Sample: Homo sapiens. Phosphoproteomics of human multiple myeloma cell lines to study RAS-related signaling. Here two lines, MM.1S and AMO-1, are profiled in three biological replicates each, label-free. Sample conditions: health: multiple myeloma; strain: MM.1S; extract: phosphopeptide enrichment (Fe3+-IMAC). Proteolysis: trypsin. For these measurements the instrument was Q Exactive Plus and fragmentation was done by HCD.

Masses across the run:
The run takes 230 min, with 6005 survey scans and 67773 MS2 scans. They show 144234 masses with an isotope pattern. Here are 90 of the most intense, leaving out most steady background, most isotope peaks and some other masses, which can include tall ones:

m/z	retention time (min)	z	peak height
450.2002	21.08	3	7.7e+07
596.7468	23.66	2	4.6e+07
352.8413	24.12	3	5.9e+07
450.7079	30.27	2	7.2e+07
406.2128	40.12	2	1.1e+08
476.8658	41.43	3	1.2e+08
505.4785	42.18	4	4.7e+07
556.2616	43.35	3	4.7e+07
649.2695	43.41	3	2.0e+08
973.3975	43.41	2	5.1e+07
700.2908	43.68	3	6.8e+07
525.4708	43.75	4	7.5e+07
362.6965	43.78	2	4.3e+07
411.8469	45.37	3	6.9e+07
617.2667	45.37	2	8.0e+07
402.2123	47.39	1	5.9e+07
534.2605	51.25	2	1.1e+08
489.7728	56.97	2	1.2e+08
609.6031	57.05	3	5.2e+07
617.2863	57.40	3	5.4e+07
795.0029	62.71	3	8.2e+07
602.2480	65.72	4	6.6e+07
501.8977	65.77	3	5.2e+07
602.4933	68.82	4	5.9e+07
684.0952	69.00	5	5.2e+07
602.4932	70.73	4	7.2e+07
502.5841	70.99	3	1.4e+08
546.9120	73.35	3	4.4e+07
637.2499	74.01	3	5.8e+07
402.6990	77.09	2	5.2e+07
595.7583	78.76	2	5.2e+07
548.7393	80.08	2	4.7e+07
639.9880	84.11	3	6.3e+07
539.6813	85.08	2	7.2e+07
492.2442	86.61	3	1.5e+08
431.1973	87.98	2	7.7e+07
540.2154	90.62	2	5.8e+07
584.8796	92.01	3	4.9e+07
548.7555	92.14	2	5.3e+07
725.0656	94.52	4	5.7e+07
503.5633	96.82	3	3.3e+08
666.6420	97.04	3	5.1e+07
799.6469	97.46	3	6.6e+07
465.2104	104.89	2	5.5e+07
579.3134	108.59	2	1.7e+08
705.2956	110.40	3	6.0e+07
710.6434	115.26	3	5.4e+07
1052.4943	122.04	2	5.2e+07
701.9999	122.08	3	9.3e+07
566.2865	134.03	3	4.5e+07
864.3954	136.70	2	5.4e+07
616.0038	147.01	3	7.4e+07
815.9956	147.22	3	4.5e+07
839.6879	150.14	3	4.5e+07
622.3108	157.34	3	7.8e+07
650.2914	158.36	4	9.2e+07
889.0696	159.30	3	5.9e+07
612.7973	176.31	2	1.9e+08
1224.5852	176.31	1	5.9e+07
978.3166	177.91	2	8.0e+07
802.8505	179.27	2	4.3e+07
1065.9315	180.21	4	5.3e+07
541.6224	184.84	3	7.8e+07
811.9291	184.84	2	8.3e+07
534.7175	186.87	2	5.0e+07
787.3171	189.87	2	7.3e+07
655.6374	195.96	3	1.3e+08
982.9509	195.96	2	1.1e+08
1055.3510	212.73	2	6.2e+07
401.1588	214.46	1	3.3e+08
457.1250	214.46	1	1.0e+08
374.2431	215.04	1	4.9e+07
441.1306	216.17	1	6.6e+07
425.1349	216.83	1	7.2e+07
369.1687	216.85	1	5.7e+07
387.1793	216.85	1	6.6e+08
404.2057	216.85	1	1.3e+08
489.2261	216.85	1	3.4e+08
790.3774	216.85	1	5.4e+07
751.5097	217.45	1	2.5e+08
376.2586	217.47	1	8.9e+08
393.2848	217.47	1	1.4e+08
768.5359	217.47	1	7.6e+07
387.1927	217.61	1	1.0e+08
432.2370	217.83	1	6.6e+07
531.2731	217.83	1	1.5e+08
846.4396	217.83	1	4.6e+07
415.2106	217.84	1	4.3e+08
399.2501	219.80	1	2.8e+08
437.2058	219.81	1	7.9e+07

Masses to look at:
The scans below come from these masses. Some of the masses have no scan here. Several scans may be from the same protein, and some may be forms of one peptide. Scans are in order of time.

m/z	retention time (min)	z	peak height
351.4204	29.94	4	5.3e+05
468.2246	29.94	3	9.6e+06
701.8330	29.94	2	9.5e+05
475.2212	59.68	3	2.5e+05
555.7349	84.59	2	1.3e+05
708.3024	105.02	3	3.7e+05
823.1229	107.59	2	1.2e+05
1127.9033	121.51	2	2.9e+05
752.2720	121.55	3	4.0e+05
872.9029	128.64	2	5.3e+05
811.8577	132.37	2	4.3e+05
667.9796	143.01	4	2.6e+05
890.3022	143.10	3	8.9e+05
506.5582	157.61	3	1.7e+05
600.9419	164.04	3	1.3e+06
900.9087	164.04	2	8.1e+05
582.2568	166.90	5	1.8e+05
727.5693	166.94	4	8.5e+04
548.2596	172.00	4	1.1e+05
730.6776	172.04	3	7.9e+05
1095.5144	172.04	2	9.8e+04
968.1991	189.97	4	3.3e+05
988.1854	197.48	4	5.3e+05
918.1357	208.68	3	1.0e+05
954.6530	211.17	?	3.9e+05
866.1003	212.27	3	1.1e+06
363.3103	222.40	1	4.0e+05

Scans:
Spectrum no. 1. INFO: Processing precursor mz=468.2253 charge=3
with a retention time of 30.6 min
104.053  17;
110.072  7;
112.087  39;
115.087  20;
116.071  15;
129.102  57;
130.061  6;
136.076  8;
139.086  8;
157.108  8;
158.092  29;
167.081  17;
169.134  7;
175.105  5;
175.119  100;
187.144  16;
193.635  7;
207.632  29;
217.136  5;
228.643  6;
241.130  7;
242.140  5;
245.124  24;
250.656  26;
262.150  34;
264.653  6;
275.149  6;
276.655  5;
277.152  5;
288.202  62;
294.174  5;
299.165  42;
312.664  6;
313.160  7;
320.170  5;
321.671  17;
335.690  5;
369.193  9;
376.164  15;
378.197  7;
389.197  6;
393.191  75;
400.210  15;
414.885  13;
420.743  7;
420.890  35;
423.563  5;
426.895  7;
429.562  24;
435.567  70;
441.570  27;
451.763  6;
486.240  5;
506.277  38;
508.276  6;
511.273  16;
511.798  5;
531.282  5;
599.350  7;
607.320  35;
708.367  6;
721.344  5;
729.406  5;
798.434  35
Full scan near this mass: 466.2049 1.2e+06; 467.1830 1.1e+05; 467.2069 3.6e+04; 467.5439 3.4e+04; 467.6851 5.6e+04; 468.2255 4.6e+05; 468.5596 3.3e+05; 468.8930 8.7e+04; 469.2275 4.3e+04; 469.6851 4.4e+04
Best match: TRRNS(ph)TTIMSR
Confidence in the match: 95%
Source protein: PABIR family member 2 (PABIR2, Q7Z309)
Labelled peaks:
ion	m/z
imm. M	104.053
imm. R-NH3	112.087
y1-H2O	157.108
y1-NH3	158.092
y1	175.119
b3^2	207.632
b2-NH3	241.130
y2-NH3	245.124
y2	262.150
b4^2	264.653
b5-H3PO4^2	299.165
y3-NH3	376.164
y7-H3PO4^2	389.197
y3	393.191
b7-H3PO4^2	400.210
parent-H3PO4^3	435.567
y4	506.277
b4-NH3	511.273
y5	607.320
y6	708.367

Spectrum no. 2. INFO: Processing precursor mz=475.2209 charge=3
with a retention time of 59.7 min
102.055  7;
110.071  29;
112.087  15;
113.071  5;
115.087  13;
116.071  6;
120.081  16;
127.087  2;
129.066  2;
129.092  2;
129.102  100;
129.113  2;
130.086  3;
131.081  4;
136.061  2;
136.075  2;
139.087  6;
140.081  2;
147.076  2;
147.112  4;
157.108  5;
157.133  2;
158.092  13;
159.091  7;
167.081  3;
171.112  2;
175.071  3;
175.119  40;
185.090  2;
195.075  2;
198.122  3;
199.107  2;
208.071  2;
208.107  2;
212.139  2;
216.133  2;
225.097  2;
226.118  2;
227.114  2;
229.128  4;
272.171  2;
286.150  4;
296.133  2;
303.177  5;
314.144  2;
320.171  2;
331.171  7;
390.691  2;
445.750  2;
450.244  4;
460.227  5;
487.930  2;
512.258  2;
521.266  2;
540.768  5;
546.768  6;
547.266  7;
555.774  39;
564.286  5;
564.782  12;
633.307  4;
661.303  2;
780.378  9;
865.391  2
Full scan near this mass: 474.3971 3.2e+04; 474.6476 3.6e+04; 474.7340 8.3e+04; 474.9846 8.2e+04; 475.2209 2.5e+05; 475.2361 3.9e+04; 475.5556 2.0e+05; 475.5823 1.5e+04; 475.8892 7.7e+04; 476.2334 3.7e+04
Best match: SKSSRFS(ph)GGFGAR
Confidence in the match: 90%
Other possibilities: SKS(ph)SRFSGGFGAR, probability 5%
Localization is not certain.
Source protein: ATP-dependent RNA helicase DDX3X (DDX3X, O00571)
Labelled peaks (top candidate):
ion	m/z
imm. R-NH3	112.087
imm. F	120.081
imm. R	129.113
y1-H2O	157.108
y1-NH3	158.092
y1	175.119
b2-H2O	198.122
b2-NH3	199.107
b2	216.133
y2-NH3	229.128
y3-NH3	286.150
y3	303.177
SSR internal	331.171
y8-H3PO4^2	390.691
y4	450.244
b11-H3PO4^2	540.768
y11-H3PO4^2	555.774
y6	564.286
y7-H3PO4	633.307
y8-H3PO4	780.378

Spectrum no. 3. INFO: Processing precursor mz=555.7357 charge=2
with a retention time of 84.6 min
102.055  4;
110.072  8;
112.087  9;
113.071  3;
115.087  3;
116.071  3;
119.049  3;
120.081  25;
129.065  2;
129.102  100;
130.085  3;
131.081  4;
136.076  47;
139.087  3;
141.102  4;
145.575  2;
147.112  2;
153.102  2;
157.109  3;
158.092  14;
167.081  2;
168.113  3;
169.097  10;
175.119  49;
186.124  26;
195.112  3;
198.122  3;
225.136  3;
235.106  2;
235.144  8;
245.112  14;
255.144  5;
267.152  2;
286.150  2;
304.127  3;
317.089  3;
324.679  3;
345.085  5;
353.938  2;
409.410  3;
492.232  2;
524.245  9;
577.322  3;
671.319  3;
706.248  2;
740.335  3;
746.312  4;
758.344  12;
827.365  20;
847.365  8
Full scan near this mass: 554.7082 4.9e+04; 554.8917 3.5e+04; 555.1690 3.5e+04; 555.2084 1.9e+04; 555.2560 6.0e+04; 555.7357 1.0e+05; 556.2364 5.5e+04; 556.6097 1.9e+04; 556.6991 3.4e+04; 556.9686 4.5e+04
Best match: GKS(ph)SFFSDR
Confidence in the match: 98%
Source protein: ATP-dependent RNA helicase DDX3X (DDX3X, O00571)
Labelled peaks:
ion	m/z
imm. R-NH3	112.087
imm. F	120.081
y1-H2O	157.109
y1-NH3	158.092
b2-H2O	168.113
b2-NH3	169.097
y1	175.119
b2	186.124
b3-H3PO4	255.144
y4	524.245
y5	671.319
y6-H2O	740.335
y6	758.344
y7-H3PO4	827.365

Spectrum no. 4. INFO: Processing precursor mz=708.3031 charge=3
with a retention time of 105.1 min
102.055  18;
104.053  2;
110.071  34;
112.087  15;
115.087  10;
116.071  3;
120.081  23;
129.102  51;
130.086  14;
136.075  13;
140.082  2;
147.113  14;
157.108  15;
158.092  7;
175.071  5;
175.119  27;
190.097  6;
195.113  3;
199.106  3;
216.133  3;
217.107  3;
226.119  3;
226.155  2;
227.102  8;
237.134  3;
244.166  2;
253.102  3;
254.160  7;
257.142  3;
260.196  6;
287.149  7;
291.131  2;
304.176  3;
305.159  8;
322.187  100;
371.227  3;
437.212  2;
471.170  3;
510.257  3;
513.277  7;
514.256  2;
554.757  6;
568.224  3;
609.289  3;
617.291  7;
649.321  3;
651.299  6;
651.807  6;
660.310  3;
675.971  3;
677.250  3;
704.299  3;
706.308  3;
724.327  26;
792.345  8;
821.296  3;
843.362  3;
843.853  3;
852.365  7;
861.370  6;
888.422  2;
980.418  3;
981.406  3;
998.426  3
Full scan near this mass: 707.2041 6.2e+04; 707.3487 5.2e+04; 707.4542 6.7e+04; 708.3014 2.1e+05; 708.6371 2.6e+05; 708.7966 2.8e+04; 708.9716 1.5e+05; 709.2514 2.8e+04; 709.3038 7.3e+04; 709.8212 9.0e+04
Best match: RPPEEDFRHS(ph)PEEDFR
Confidence in the match: 99%
Source protein: RNA-binding protein 12B (RBM12B, Q8IXT5)
Labelled peaks:
ion	m/z
imm. E	102.055
imm. H	110.071
imm. R-NH3	112.087
imm. F	120.081
y1-H2O	157.108
y1-NH3	158.092
y1	175.119
PP internal	195.113
PE-CO internal	199.106
PE internal	227.102
b2-NH3	237.134
b2	254.160
y2-H2O	304.176
y2-NH3	305.159
y2	322.187
y3	437.212
y7-H2O^2	471.170
b8^2	514.256
PPEED internal	568.224
b5	609.289
b10-H3PO4^2	617.291
y10-H3PO4^2	651.299
b6-H2O	706.308
b6	724.327
y6	792.345
b13^2	843.853
b14-H3PO4^2	852.365
y7-H3PO4	861.370
y8-H3PO4	998.426

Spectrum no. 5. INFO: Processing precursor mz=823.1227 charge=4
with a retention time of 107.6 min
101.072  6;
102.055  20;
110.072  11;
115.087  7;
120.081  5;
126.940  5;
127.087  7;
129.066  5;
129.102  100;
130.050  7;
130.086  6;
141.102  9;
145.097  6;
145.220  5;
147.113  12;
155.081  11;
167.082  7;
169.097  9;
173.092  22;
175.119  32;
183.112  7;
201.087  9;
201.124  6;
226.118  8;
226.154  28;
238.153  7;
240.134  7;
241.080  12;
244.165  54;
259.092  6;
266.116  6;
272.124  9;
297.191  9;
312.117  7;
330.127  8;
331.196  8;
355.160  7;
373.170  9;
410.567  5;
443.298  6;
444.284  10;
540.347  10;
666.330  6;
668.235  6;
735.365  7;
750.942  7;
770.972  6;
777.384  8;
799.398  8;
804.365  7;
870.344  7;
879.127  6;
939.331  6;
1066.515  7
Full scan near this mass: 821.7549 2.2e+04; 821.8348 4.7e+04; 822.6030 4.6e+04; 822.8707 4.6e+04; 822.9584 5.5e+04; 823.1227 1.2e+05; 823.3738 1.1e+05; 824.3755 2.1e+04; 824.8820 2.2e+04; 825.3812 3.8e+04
Best match: not identified

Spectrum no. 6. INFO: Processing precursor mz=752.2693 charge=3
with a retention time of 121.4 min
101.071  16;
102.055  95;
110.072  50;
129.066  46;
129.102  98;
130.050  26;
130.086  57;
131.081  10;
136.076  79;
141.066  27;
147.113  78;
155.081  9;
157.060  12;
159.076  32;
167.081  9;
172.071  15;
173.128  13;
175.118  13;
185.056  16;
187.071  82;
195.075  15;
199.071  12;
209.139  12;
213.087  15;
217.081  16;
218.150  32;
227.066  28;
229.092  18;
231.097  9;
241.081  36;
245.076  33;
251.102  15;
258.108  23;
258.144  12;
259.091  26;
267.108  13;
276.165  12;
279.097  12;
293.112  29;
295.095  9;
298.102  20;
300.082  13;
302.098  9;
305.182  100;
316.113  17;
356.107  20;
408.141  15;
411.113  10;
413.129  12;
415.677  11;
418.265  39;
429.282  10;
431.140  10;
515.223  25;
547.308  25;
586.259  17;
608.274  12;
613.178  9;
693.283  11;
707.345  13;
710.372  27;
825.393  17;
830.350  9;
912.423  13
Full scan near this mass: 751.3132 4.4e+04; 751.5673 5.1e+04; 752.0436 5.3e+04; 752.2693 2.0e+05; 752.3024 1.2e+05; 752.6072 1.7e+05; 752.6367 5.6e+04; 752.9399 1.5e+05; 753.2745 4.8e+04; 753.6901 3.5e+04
Best match: AGEEDEGEEDS(ph)DSDYEISAK
Confidence in the match: 95%
Other possibilities: AGEEDEGEEDSDS(ph)DYEISAK, probability 5%
Localization is not certain.
Source protein: NBAS subunit of NRZ tethering complex (NBAS, A2RRP1)
Labelled peaks (top candidate):
ion	m/z
a2	101.071
imm. E	102.055
b2	129.066
y1-H2O	129.102
y1-NH3	130.086
imm. Y	136.076
y1	147.113
y2	218.150
b3	258.108
GEE-H2O internal	298.102
DEG internal	302.098
y3	305.182
GEE internal	316.113
DYE internal	408.141
y4	418.265
GEED internal	431.140
y5	547.308
y6	710.372
y7	825.393
y8	912.423

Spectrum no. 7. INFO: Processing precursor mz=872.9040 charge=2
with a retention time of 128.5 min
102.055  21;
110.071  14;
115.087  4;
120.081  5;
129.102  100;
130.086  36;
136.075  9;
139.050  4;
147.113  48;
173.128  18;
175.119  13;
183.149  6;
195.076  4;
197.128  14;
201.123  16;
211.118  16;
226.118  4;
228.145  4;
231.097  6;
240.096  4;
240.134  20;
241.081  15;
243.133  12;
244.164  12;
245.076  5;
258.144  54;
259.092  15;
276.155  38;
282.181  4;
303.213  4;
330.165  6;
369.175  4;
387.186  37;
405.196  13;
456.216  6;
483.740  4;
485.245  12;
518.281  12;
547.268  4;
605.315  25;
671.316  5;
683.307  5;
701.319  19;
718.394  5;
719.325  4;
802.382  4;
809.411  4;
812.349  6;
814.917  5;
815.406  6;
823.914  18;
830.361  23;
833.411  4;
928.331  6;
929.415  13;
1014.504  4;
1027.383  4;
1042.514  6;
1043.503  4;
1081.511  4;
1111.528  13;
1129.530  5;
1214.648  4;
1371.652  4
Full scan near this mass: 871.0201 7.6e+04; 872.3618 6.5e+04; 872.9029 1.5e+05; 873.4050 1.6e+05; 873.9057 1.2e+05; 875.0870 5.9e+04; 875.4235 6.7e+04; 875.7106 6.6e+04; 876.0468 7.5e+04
Best match: ARTSS(ph)TDEVLSLEEK
Confidence in the match: 45%
Other possibilities: ARTS(ph)STDEVLSLEEK, probability 20%; ARTSST(ph)DEVLSLEEK, probability 20%; ART(ph)SSTDEVLSLEEK, probability 10%
Localization is not certain.
Source protein: Isoform E47 of Transcription factor E2-alpha (TCF3, P15923-2)
Labelled peaks (top candidate):
ion	m/z
imm. E	102.055
y1-H2O	129.102
y1-NH3	130.086
y1	147.113
LS-CO internal	173.128
LS internal	201.123
b2-NH3	211.118
b2	228.145
EE-CO internal	231.097
EE-H2O internal	241.081
LE internal	243.133
DE internal	245.076
y2-H2O	258.144
EE internal	259.092
y2	276.155
SLE internal	330.165
y3-H2O	387.186
y3	405.196
b5-H3PO4	485.245
y4	518.281
y5	605.315
b7-H3PO4	701.319
y6	718.394
parent-H3PO4^2	823.914
b8-H3PO4	830.361
b8	928.331
b10-H3PO4	1042.514

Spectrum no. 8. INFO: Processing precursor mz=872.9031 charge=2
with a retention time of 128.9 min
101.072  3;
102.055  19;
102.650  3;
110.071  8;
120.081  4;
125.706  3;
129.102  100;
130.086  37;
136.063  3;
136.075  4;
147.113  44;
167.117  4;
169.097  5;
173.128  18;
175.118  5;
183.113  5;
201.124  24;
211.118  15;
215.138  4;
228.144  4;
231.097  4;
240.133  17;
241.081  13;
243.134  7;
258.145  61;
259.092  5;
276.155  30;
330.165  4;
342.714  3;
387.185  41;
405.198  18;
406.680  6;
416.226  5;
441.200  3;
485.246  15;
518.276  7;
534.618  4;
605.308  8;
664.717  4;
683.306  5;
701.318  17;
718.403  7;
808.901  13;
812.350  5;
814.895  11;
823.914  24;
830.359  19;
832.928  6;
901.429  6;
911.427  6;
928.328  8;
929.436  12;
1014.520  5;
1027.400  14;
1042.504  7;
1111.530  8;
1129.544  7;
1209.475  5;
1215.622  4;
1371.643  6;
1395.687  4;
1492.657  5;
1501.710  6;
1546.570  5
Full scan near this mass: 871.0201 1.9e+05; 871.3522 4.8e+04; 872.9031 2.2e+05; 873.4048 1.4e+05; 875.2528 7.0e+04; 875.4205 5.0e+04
Best match: ARTSS(ph)TDEVLSLEEK
Confidence in the match: 75%
Other possibilities: ARTSST(ph)DEVLSLEEK, probability 20%
Localization is not certain.
Source protein: Isoform E47 of Transcription factor E2-alpha (TCF3, P15923-2)
Labelled peaks (top candidate):
ion	m/z
imm. E	102.055
y1-H2O	129.102
y1-NH3	130.086
y1	147.113
LS-CO internal	173.128
LS-H2O internal	183.113
LS internal	201.124
b2-NH3	211.118
LE-CO internal	215.138
b2	228.144
EE-CO internal	231.097
EE-H2O internal	241.081
LE internal	243.134
y2-H2O	258.145
EE internal	259.092
y2	276.155
SLE internal	330.165
y3-H2O	387.185
y3	405.198
b4	416.226
b5-H3PO4	485.246
y4	518.276
y5	605.308
b7-H3PO4	701.318
y6	718.403
parent-H3PO4^2	823.914
b8-H3PO4	830.359
b8	928.328
b9-H3PO4	929.436
b9	1027.400
b10-H3PO4	1042.504
b11-H3PO4	1129.544

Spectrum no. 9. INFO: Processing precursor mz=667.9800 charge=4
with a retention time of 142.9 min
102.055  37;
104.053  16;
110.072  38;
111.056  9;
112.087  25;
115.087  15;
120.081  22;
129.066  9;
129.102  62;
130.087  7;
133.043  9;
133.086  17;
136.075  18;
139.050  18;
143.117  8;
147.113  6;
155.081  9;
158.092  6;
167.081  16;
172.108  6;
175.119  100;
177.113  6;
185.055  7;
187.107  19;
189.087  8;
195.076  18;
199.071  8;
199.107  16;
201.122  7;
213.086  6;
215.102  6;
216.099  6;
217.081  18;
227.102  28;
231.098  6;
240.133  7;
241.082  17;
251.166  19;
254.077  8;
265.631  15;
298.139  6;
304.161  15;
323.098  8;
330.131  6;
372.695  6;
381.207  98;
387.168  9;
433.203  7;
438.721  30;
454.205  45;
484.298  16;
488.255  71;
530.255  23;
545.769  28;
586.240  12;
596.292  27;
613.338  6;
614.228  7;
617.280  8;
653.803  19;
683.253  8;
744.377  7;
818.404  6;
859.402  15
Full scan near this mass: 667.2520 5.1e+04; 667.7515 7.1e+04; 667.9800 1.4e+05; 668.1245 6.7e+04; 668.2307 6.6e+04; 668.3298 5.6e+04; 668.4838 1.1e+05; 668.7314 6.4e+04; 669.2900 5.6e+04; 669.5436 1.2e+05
Best match: EEGRC(cam)S(ph)S(ph)S(ph)DDDTDVDMEGLRR
Confidence in the match: 75%
Source protein: Pre-B-cell leukemia transcription factor-interacting protein 1 (PBXIP1, Q96AQ6), if the peptide is right
Labelled peaks:
ion	m/z
a1	102.055
imm. M	104.053
imm. R-NH3	112.087
imm. C(cam)	133.043
y1-NH3	158.092
y1	175.119
DV-CO internal	187.107
DT-CO internal	189.087
DT-H2O internal	199.071
DV internal	215.102
DT internal	217.081
a2	231.098
b2-H2O	241.082
y4^2	251.166
DVD internal	330.131
y6-NH3^2	372.695
y6^2	381.207
y7^2	438.721
b4-H2O	454.205
y4-NH3	484.298
y8^2	488.255
y9^2	545.769
y10^2	596.292
y5-NH3	613.338
b5-H2O	614.228
y11^2	653.803
y6-NH3	744.377
y7-NH3	859.402

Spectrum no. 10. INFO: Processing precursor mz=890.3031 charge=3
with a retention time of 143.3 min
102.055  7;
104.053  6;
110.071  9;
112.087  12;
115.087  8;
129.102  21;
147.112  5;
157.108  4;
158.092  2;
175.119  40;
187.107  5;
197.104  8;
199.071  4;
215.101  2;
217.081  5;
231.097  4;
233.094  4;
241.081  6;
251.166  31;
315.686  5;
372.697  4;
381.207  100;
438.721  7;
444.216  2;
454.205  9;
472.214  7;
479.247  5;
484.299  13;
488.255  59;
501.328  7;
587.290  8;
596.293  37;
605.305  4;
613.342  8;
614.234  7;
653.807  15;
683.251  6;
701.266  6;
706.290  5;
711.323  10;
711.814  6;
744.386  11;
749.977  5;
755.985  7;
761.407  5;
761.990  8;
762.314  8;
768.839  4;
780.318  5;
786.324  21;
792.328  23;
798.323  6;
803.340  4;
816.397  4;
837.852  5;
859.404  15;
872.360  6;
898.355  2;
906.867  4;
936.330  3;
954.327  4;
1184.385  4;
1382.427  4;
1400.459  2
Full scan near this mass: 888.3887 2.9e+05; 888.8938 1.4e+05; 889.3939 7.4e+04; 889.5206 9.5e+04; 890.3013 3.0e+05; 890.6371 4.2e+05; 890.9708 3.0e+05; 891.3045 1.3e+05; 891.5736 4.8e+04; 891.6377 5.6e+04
Best match: EEGRC(cam)S(ph)S(ph)S(ph)DDDTDVDMEGLRR
Confidence in the match: 98%
Source protein: Pre-B-cell leukemia transcription factor-interacting protein 1 (PBXIP1, Q96AQ6)
Labelled peaks:
ion	m/z
a1	102.055
imm. M	104.053
imm. R-NH3	112.087
y1-H2O	157.108
y1-NH3	158.092
y1	175.119
DV-CO internal	187.107
DT-H2O internal	199.071
DV internal	215.101
DT internal	217.081
a2	231.097
b2-H2O	241.081
y4^2	251.166
y5^2	315.686
y6-NH3^2	372.697
y6^2	381.207
y7^2	438.721
b4-H2O	454.205
b4	472.214
y8-H2O^2	479.247
y4-NH3	484.299
y8^2	488.255
y4	501.328
y10-H2O^2	587.290
y10^2	596.293
y5-NH3	613.342
b5-H2O	614.234
y11^2	653.807
b6-H3PO4	701.266
y12^2	711.323
y6-NH3	744.386
y6	761.407
y13^2	768.839
y14-H3PO4^2	803.340
y7-NH3	859.404

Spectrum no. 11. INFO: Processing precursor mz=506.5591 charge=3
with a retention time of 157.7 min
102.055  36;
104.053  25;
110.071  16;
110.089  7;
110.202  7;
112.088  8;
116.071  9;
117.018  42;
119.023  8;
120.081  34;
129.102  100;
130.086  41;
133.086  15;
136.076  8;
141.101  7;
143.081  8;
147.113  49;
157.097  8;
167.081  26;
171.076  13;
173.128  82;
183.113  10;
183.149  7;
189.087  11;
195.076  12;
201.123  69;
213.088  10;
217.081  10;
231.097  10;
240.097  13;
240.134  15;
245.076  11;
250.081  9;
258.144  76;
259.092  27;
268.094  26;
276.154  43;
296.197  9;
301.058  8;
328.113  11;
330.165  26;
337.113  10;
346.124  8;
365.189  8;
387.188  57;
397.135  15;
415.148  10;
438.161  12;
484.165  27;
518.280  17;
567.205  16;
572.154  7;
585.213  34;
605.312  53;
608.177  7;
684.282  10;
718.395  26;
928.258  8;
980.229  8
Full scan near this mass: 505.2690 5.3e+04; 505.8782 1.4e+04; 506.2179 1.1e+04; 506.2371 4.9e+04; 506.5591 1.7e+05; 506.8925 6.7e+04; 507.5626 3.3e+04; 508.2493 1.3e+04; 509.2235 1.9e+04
Best match: TSS(ph)TDEVLSLEEK
Confidence in the match: 50%
Other possibilities: TS(ph)STDEVLSLEEK, probability 25%; TSST(ph)DEVLSLEEK, probability 20%
Localization is not certain.
Source protein: Isoform E47 of Transcription factor E2-alpha (TCF3, P15923-2)
Labelled peaks (top candidate):
ion	m/z
imm. E	102.055
y1-H2O	129.102
y1-NH3	130.086
y1	147.113
b2-H2O	171.076
b2	189.087
y2-H2O	258.144
y2	276.154
TDE-H2O internal	328.113
SLE internal	330.165
TDE internal	346.124
y3-H2O	387.188
y4	518.280
b5	572.154
y5	605.312
y6	718.395

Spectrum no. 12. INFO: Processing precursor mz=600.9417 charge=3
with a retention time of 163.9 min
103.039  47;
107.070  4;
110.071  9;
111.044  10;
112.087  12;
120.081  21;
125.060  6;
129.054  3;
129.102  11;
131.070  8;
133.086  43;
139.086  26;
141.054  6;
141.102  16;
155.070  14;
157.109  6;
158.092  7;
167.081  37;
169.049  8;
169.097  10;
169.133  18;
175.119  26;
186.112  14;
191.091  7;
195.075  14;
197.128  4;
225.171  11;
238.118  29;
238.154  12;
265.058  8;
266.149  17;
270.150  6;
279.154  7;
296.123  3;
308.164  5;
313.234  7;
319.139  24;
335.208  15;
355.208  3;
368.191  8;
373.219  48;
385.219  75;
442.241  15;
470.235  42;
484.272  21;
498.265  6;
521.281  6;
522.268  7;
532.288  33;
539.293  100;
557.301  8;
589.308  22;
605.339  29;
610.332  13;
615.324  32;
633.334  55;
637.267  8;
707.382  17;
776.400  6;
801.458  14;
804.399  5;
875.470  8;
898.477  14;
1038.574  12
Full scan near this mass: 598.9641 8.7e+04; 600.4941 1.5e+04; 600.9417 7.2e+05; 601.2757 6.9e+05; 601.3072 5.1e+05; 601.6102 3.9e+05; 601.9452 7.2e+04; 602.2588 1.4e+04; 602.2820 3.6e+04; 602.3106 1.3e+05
Best match: RIDFTPVS(ph)PAPS(ph)PTR
Confidence in the match: 99%
Source protein: PABIR family member 2 (PABIR2, Q7Z309)
Labelled peaks:
ion	m/z
imm. R-NH3	112.087
imm. F	120.081
PA-CO internal	141.102
y1-H2O	157.109
y1-NH3	158.092
PA internal	169.097
PV-CO internal	169.133
y1	175.119
PV internal	197.128
S(ph)P internal	265.058
PAP internal	266.149
y5-H3PO4^2	270.150
b5-H2O^2	308.164
y5^2	319.139
y3-H2O	355.208
b3-NH3	368.191
y3	373.219
b3	385.219
y4-H3PO4	442.241
b9-H3PO4^2	498.265
b4	532.288
y5-H3PO4	539.293
a5	605.339
y6-H3PO4	610.332
b5-H2O	615.324
b5	633.334
y5	637.267
y7-H3PO4	707.382
b8-H3PO4	898.477

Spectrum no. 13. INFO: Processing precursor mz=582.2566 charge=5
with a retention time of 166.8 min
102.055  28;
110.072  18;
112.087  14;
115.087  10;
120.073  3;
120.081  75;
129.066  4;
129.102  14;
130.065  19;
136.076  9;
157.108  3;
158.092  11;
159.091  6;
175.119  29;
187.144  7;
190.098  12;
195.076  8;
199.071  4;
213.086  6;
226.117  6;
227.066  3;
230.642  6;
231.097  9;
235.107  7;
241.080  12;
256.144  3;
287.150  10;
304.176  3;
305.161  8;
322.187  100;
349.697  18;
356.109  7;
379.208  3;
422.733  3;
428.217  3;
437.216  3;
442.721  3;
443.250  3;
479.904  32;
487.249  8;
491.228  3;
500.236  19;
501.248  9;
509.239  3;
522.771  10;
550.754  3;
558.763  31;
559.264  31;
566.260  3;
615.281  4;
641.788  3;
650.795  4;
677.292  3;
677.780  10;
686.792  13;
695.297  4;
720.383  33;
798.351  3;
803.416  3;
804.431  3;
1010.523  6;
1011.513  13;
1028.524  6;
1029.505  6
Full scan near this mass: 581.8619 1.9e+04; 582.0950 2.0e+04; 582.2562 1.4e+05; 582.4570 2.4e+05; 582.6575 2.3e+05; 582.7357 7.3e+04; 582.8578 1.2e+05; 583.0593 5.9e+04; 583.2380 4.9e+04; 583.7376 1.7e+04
Best match: EEDFRRPS(ph)EEDFRRPWEEDFR
Confidence in the match: 90%
Source protein: RNA-binding protein 12B (RBM12B, Q8IXT5)
Labelled peaks:
ion	m/z
a1	102.055
imm. R-NH3	112.087
imm. F	120.081
y1-H2O	157.108
y1-NH3	158.092
imm. W	159.091
y1	175.119
a2	231.097
b2-H2O	241.080
y2-H2O	304.176
y2-NH3	305.161
y2	322.187
b3-H2O	356.109
y3	437.216
y10^3	479.904
b8-H3PO4^2	500.236
y8-H2O^2	558.763
y8-H2O^2 iso1	559.264
y4	566.260
b5	677.292
b11-H3PO4^2	686.792
y5	695.297

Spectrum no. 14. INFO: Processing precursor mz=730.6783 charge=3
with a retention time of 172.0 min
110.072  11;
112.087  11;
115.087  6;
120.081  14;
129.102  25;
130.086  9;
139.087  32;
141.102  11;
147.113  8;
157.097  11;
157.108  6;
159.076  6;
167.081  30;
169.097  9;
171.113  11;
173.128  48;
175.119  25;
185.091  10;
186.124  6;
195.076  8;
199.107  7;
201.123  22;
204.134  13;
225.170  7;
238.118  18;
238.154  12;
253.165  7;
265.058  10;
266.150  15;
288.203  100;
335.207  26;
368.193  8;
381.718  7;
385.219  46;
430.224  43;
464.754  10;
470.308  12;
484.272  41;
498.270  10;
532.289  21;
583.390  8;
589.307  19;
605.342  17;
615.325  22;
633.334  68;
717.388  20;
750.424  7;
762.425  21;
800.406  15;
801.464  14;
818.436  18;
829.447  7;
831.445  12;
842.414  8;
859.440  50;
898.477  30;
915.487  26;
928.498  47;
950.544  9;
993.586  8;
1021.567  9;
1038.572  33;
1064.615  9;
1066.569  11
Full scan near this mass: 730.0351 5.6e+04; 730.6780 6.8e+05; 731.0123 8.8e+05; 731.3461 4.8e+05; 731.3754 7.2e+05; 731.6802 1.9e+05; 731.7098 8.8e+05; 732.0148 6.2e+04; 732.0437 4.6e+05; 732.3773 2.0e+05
Relative to scan 12, this peptide measures about 389.21 Da heavier. Shared peaks include scan 12's b3, b4 and b5. Shifted by that mass: scan 12's y3 to 762.425 (y7 here).
Best match: RIDFTPVS(ph)PAPS(ph)PTRGFGK
Confidence in the match: 99%
Source protein: PABIR family member 2 (PABIR2, Q7Z309)
Labelled peaks:
ion	m/z
imm. R-NH3	112.087
imm. F	120.081
y1-H2O	129.102
y1-NH3	130.086
y1	147.113
y2-H2O	186.124
y2	204.134
b2-NH3	253.165
PAP internal	266.150
b3-NH3	368.193
y7^2	381.718
b3	385.219
y9-H3PO4^2	464.754
b9-H3PO4^2	498.270
b4	532.289
a5	605.342
b5-H2O	615.325
b5	633.334
y7	762.425
y8-H3PO4	831.445
b8-H3PO4	898.477
y9-H3PO4	928.498
b10-H3PO4	1066.569

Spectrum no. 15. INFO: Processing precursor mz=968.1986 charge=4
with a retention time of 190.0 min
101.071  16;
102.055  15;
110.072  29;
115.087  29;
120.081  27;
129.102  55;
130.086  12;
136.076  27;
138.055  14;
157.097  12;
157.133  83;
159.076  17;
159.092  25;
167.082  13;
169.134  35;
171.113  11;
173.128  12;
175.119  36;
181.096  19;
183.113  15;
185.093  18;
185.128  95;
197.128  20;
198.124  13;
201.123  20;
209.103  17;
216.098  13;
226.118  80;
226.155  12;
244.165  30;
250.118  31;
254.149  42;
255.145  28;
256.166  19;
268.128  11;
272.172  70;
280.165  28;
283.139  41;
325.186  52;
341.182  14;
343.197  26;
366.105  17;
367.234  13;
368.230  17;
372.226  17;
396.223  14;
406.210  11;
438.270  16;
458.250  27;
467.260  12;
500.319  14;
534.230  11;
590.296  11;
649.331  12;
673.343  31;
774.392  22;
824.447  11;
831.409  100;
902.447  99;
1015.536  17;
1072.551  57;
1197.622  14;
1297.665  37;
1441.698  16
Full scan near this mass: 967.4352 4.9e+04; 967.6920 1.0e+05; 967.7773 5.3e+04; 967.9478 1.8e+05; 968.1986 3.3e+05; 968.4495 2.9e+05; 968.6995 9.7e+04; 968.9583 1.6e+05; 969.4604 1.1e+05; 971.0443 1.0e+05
Best match: ALASIYS(ph)PDHSSNNFSSSPSTPVGSPQGLAGTSQWPR at M+2
Confidence in the match: 40%
Other possibilities: ALASIYSPDHSSNNFSSS(ph)PSTPVGSPQGLAGTSQWPR at M+2, probability 15%; ALASIYSPDHS(ph)SNNFSSSPSTPVGSPQGLAGTSQWPR at M+2, probability 5%; ALASIYSPDHSS(ph)NNFSSSPSTPVGSPQGLAGTSQWPR at M+2, probability 5%
Localization is not certain.
Source protein: Isoform E47 of Transcription factor E2-alpha (TCF3, P15923-2) (or a close relative), if the peptide is right
Labelled peaks (top candidate):
ion	m/z
imm. Q	101.071
imm. H	110.072
imm. F	120.081
VG-CO internal	129.102
imm. Y	136.076
VG internal	157.097
a2	157.133
AS internal	159.076
imm. W	159.092
SP-H2O internal	167.082
PV-CO internal	169.134
GL internal	171.113
SI-CO internal	173.128
y1	175.119
SI-H2O internal	183.113
SP internal	185.093
b2	185.128
PV internal	197.128
PQ-CO internal	198.124
SI internal	201.123
SQ internal	216.098
PQ internal	226.118
PVG internal	254.149
y2-NH3	255.145
b3	256.166
y2	272.172
PQG internal	283.139
b4-H2O	325.186
PVGS internal	341.182
b4	343.197
PQGL internal	396.223
b5-H2O	438.270
y3	458.250
PQGLA internal	467.260
y12^2	649.331
y5	673.343
y6	774.392
y7	831.409
y8	902.447
y9	1015.536
y10	1072.551
y12	1297.665

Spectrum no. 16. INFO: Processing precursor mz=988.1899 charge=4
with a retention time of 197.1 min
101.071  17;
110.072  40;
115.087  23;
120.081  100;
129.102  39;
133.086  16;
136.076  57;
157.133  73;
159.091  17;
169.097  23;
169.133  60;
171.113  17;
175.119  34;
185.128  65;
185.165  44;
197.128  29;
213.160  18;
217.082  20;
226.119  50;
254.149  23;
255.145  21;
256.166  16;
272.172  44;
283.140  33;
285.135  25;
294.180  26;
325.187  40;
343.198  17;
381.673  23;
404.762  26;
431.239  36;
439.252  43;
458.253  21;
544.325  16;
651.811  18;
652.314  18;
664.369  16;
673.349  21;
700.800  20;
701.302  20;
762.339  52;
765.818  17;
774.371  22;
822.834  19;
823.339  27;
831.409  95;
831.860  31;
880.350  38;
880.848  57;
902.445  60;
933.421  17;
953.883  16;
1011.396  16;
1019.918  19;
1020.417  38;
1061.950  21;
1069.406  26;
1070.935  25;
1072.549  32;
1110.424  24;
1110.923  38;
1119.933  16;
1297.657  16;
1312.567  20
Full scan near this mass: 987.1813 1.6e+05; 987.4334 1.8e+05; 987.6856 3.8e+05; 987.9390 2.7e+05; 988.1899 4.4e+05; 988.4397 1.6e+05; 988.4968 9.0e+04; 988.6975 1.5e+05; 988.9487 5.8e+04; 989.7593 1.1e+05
Best match: ALASIYS(ph)PDHSSNNFSSS(ph)PSTPVGSPQGLAGTSQWPR at M+2
Confidence in the match: 15%
Other possibilities: ALASIYS(ph)PDHSSNNFSSSPST(ph)PVGSPQGLAGTSQWPR at M+2, probability 5%; ALASIYS(ph)PDHSSNNFSSSPSTPVGS(ph)PQGLAGTSQWPR at M+2, probability 5%
Localization is not certain.
Source protein: Isoform E47 of Transcription factor E2-alpha (TCF3, P15923-2) (or a close relative), if the peptide is right
Labelled peaks (top candidate):
ion	m/z
imm. Q	101.071
imm. H	110.072
imm. F	120.081
imm. Y	136.076
a2	157.133
imm. W	159.091
y1	175.119
b2	185.128
PVG internal	254.149
y2-NH3	255.145
b3	256.166
y2	272.172
PQG internal	283.140
b4-H2O	325.187
b4	343.198
y3	458.253
y5	673.349
y7	831.409
y8	902.445
y10	1072.549
y12	1297.657

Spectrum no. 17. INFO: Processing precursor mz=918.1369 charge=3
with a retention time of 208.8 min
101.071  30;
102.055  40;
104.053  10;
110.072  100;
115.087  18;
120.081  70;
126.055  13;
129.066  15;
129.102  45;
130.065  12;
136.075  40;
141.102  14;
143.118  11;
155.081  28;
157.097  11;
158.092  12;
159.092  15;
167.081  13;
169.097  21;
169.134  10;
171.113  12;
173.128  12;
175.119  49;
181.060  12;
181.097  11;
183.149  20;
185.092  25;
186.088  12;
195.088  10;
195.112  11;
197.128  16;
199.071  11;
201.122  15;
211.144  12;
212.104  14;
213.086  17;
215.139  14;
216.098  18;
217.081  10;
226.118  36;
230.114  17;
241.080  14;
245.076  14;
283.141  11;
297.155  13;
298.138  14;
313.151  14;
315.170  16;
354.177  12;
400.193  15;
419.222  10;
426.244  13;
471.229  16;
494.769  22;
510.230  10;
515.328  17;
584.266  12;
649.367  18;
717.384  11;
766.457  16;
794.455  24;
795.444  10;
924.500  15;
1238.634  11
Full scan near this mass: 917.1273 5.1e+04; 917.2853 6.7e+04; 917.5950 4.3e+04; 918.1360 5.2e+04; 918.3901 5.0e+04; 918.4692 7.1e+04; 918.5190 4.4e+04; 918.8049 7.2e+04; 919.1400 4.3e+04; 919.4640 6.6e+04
Best match: RSSS(ph)APLIHGLSDLSQVFQPYTLR
Confidence in the match: 45%
Other possibilities: RSS(ph)SAPLIHGLSDLSQVFQPYTLR, probability 25%; RS(ph)SSAPLIHGLSDLSQVFQPYTLR, probability 20%
Localization is not certain.
Source protein: PABIR family member 2 (PABIR2, Q7Z309)
Labelled peaks (top candidate):
ion	m/z
imm. Q	101.071
imm. H	110.072
imm. F	120.081
imm. Y	136.075
y1-NH3	158.092
y1	175.119
b4-NH3^2	241.080
b4-H3PO4	400.193
b5-H3PO4	471.229
b10-H3PO4^2	494.769
y5	649.367
b8-H3PO4	794.455
y7	924.500
y10	1238.634

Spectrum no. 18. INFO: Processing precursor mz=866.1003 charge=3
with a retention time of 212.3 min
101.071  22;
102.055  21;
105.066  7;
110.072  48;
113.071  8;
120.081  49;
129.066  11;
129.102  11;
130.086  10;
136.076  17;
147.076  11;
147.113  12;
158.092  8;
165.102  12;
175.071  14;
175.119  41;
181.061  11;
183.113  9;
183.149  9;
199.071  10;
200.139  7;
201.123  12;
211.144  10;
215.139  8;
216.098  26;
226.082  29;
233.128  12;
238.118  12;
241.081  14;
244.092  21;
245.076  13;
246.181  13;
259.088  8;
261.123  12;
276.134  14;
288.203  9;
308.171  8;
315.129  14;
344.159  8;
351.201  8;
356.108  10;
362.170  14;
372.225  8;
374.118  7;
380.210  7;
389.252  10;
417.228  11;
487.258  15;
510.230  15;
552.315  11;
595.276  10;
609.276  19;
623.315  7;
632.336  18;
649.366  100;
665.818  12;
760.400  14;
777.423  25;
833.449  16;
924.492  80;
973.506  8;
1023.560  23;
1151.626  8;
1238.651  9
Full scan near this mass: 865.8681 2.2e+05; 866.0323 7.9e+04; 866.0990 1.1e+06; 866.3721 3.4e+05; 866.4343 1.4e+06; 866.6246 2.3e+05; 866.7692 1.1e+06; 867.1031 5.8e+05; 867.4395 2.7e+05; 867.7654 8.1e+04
Best match: SSSAPLIHGLS(ph)DLSQVFQPYTLR
Confidence in the match: 70%
Other possibilities: SSS(ph)APLIHGLSDLSQVFQPYTLR, probability 25%
Localization is not certain.
Source protein: PABIR family member 2 (PABIR2, Q7Z309)
Labelled peaks (top candidate):
ion	m/z
imm. Q	101.071
imm. H	110.072
imm. F	120.081
imm. Y	136.076
a2	147.076
y1-NH3	158.092
b2	175.071
y1	175.119
LS-H2O internal	183.113
PL-CO internal	183.149
LS internal	201.123
PL internal	211.144
TL internal	215.139
SQ internal	216.098
PY-CO internal	233.128
b3-H2O	244.092
PY internal	261.123
FQ internal	276.134
y2	288.203
IHG internal	308.171
b4-H2O	315.129
PYT-H2O internal	344.159
PYT internal	362.170
y3-NH3	372.225
y6-H2O^2	380.210
y3	389.252
y4	552.315
y5-NH3	632.336
y5	649.366
y6-NH3	760.400
y6	777.423
y7	924.492
y8	1023.560
y9	1151.626
y10	1238.651

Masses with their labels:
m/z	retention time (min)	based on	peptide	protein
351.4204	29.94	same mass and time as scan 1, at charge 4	TRRNS(ph)TTIMSR	PABIR2
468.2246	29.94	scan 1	TRRNS(ph)TTIMSR	PABIR2
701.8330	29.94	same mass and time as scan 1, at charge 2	TRRNS(ph)TTIMSR	PABIR2
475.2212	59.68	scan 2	SKSSRFS(ph)GGFGAR (site uncertain)	DDX3X
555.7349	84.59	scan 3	GKS(ph)SFFSDR	DDX3X
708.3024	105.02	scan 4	RPPEEDFRHS(ph)PEEDFR	RBM12B
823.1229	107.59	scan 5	unknown	-
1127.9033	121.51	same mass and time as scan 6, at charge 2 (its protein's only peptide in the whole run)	AGEEDEGEEDS(ph)DSDYEISAK (site uncertain)	NBAS (rests on one peptide)
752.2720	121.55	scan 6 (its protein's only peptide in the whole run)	AGEEDEGEEDS(ph)DSDYEISAK (site uncertain)	NBAS (rests on one peptide)
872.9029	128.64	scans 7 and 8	ARTSS(ph)TDEVLSLEEK (site uncertain)	TCF3
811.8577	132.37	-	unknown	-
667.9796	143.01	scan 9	EEGRC(cam)S(ph)S(ph)S(ph)DDDTDVDMEGLRR (uncertain)	PBXIP1, if the peptide is right
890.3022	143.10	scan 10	EEGRC(cam)S(ph)S(ph)S(ph)DDDTDVDMEGLRR	PBXIP1
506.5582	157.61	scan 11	TSS(ph)TDEVLSLEEK (site uncertain)	TCF3
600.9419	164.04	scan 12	RIDFTPVS(ph)PAPS(ph)PTR	PABIR2
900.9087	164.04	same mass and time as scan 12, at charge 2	RIDFTPVS(ph)PAPS(ph)PTR	PABIR2
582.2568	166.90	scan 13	EEDFRRPS(ph)EEDFRRPWEEDFR	RBM12B
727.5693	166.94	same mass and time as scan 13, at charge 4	EEDFRRPS(ph)EEDFRRPWEEDFR	RBM12B
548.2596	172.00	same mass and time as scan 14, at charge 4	RIDFTPVS(ph)PAPS(ph)PTRGFGK	PABIR2
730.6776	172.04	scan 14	RIDFTPVS(ph)PAPS(ph)PTRGFGK	PABIR2
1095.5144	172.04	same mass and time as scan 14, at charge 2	RIDFTPVS(ph)PAPS(ph)PTRGFGK	PABIR2
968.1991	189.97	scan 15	ALASIYS(ph)PDHSSNNFSSSPSTPVGSPQGLAGTSQWPR at M+2 (only a guess)	TCF3 (or a close relative), if the peptide is right
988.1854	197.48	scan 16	ALASIYS(ph)PDHSSNNFSSS(ph)PSTPVGSPQGLAGTSQWPR at M+2 (only a guess)	TCF3 (or a close relative), if the peptide is right
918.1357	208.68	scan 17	RSSS(ph)APLIHGLSDLSQVFQPYTLR (site uncertain)	PABIR2
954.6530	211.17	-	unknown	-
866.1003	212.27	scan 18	SSSAPLIHGLS(ph)DLSQVFQPYTLR (site uncertain)	PABIR2
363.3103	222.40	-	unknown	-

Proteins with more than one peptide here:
- Scans 1, 12, 14, 17 and 18: 5 peptides of PABIR family member 2 (PABIR2, Q7Z309). These scans cover residues 22-56 and 108-126 of its 247 residues.
- Scans 2 and 3: 2 peptides of ATP-dependent RNA helicase DDX3X (DDX3X, O00571). These scans cover residues 80-88 and 588-600 of its 662 residues.
- Scans 4 and 13: 2 peptides of RNA-binding protein 12B (RBM12B, Q8IXT5). These scans cover residues 584-604 and 701-716 of its 1001 residues.
- Scans 7, 8 and 11: 2 peptides of Isoform E47 of Transcription factor E2-alpha (TCF3, P15923-2). These scans cover residues 526-540 of its 651 residues. Scans 15 and 16 may belong here too.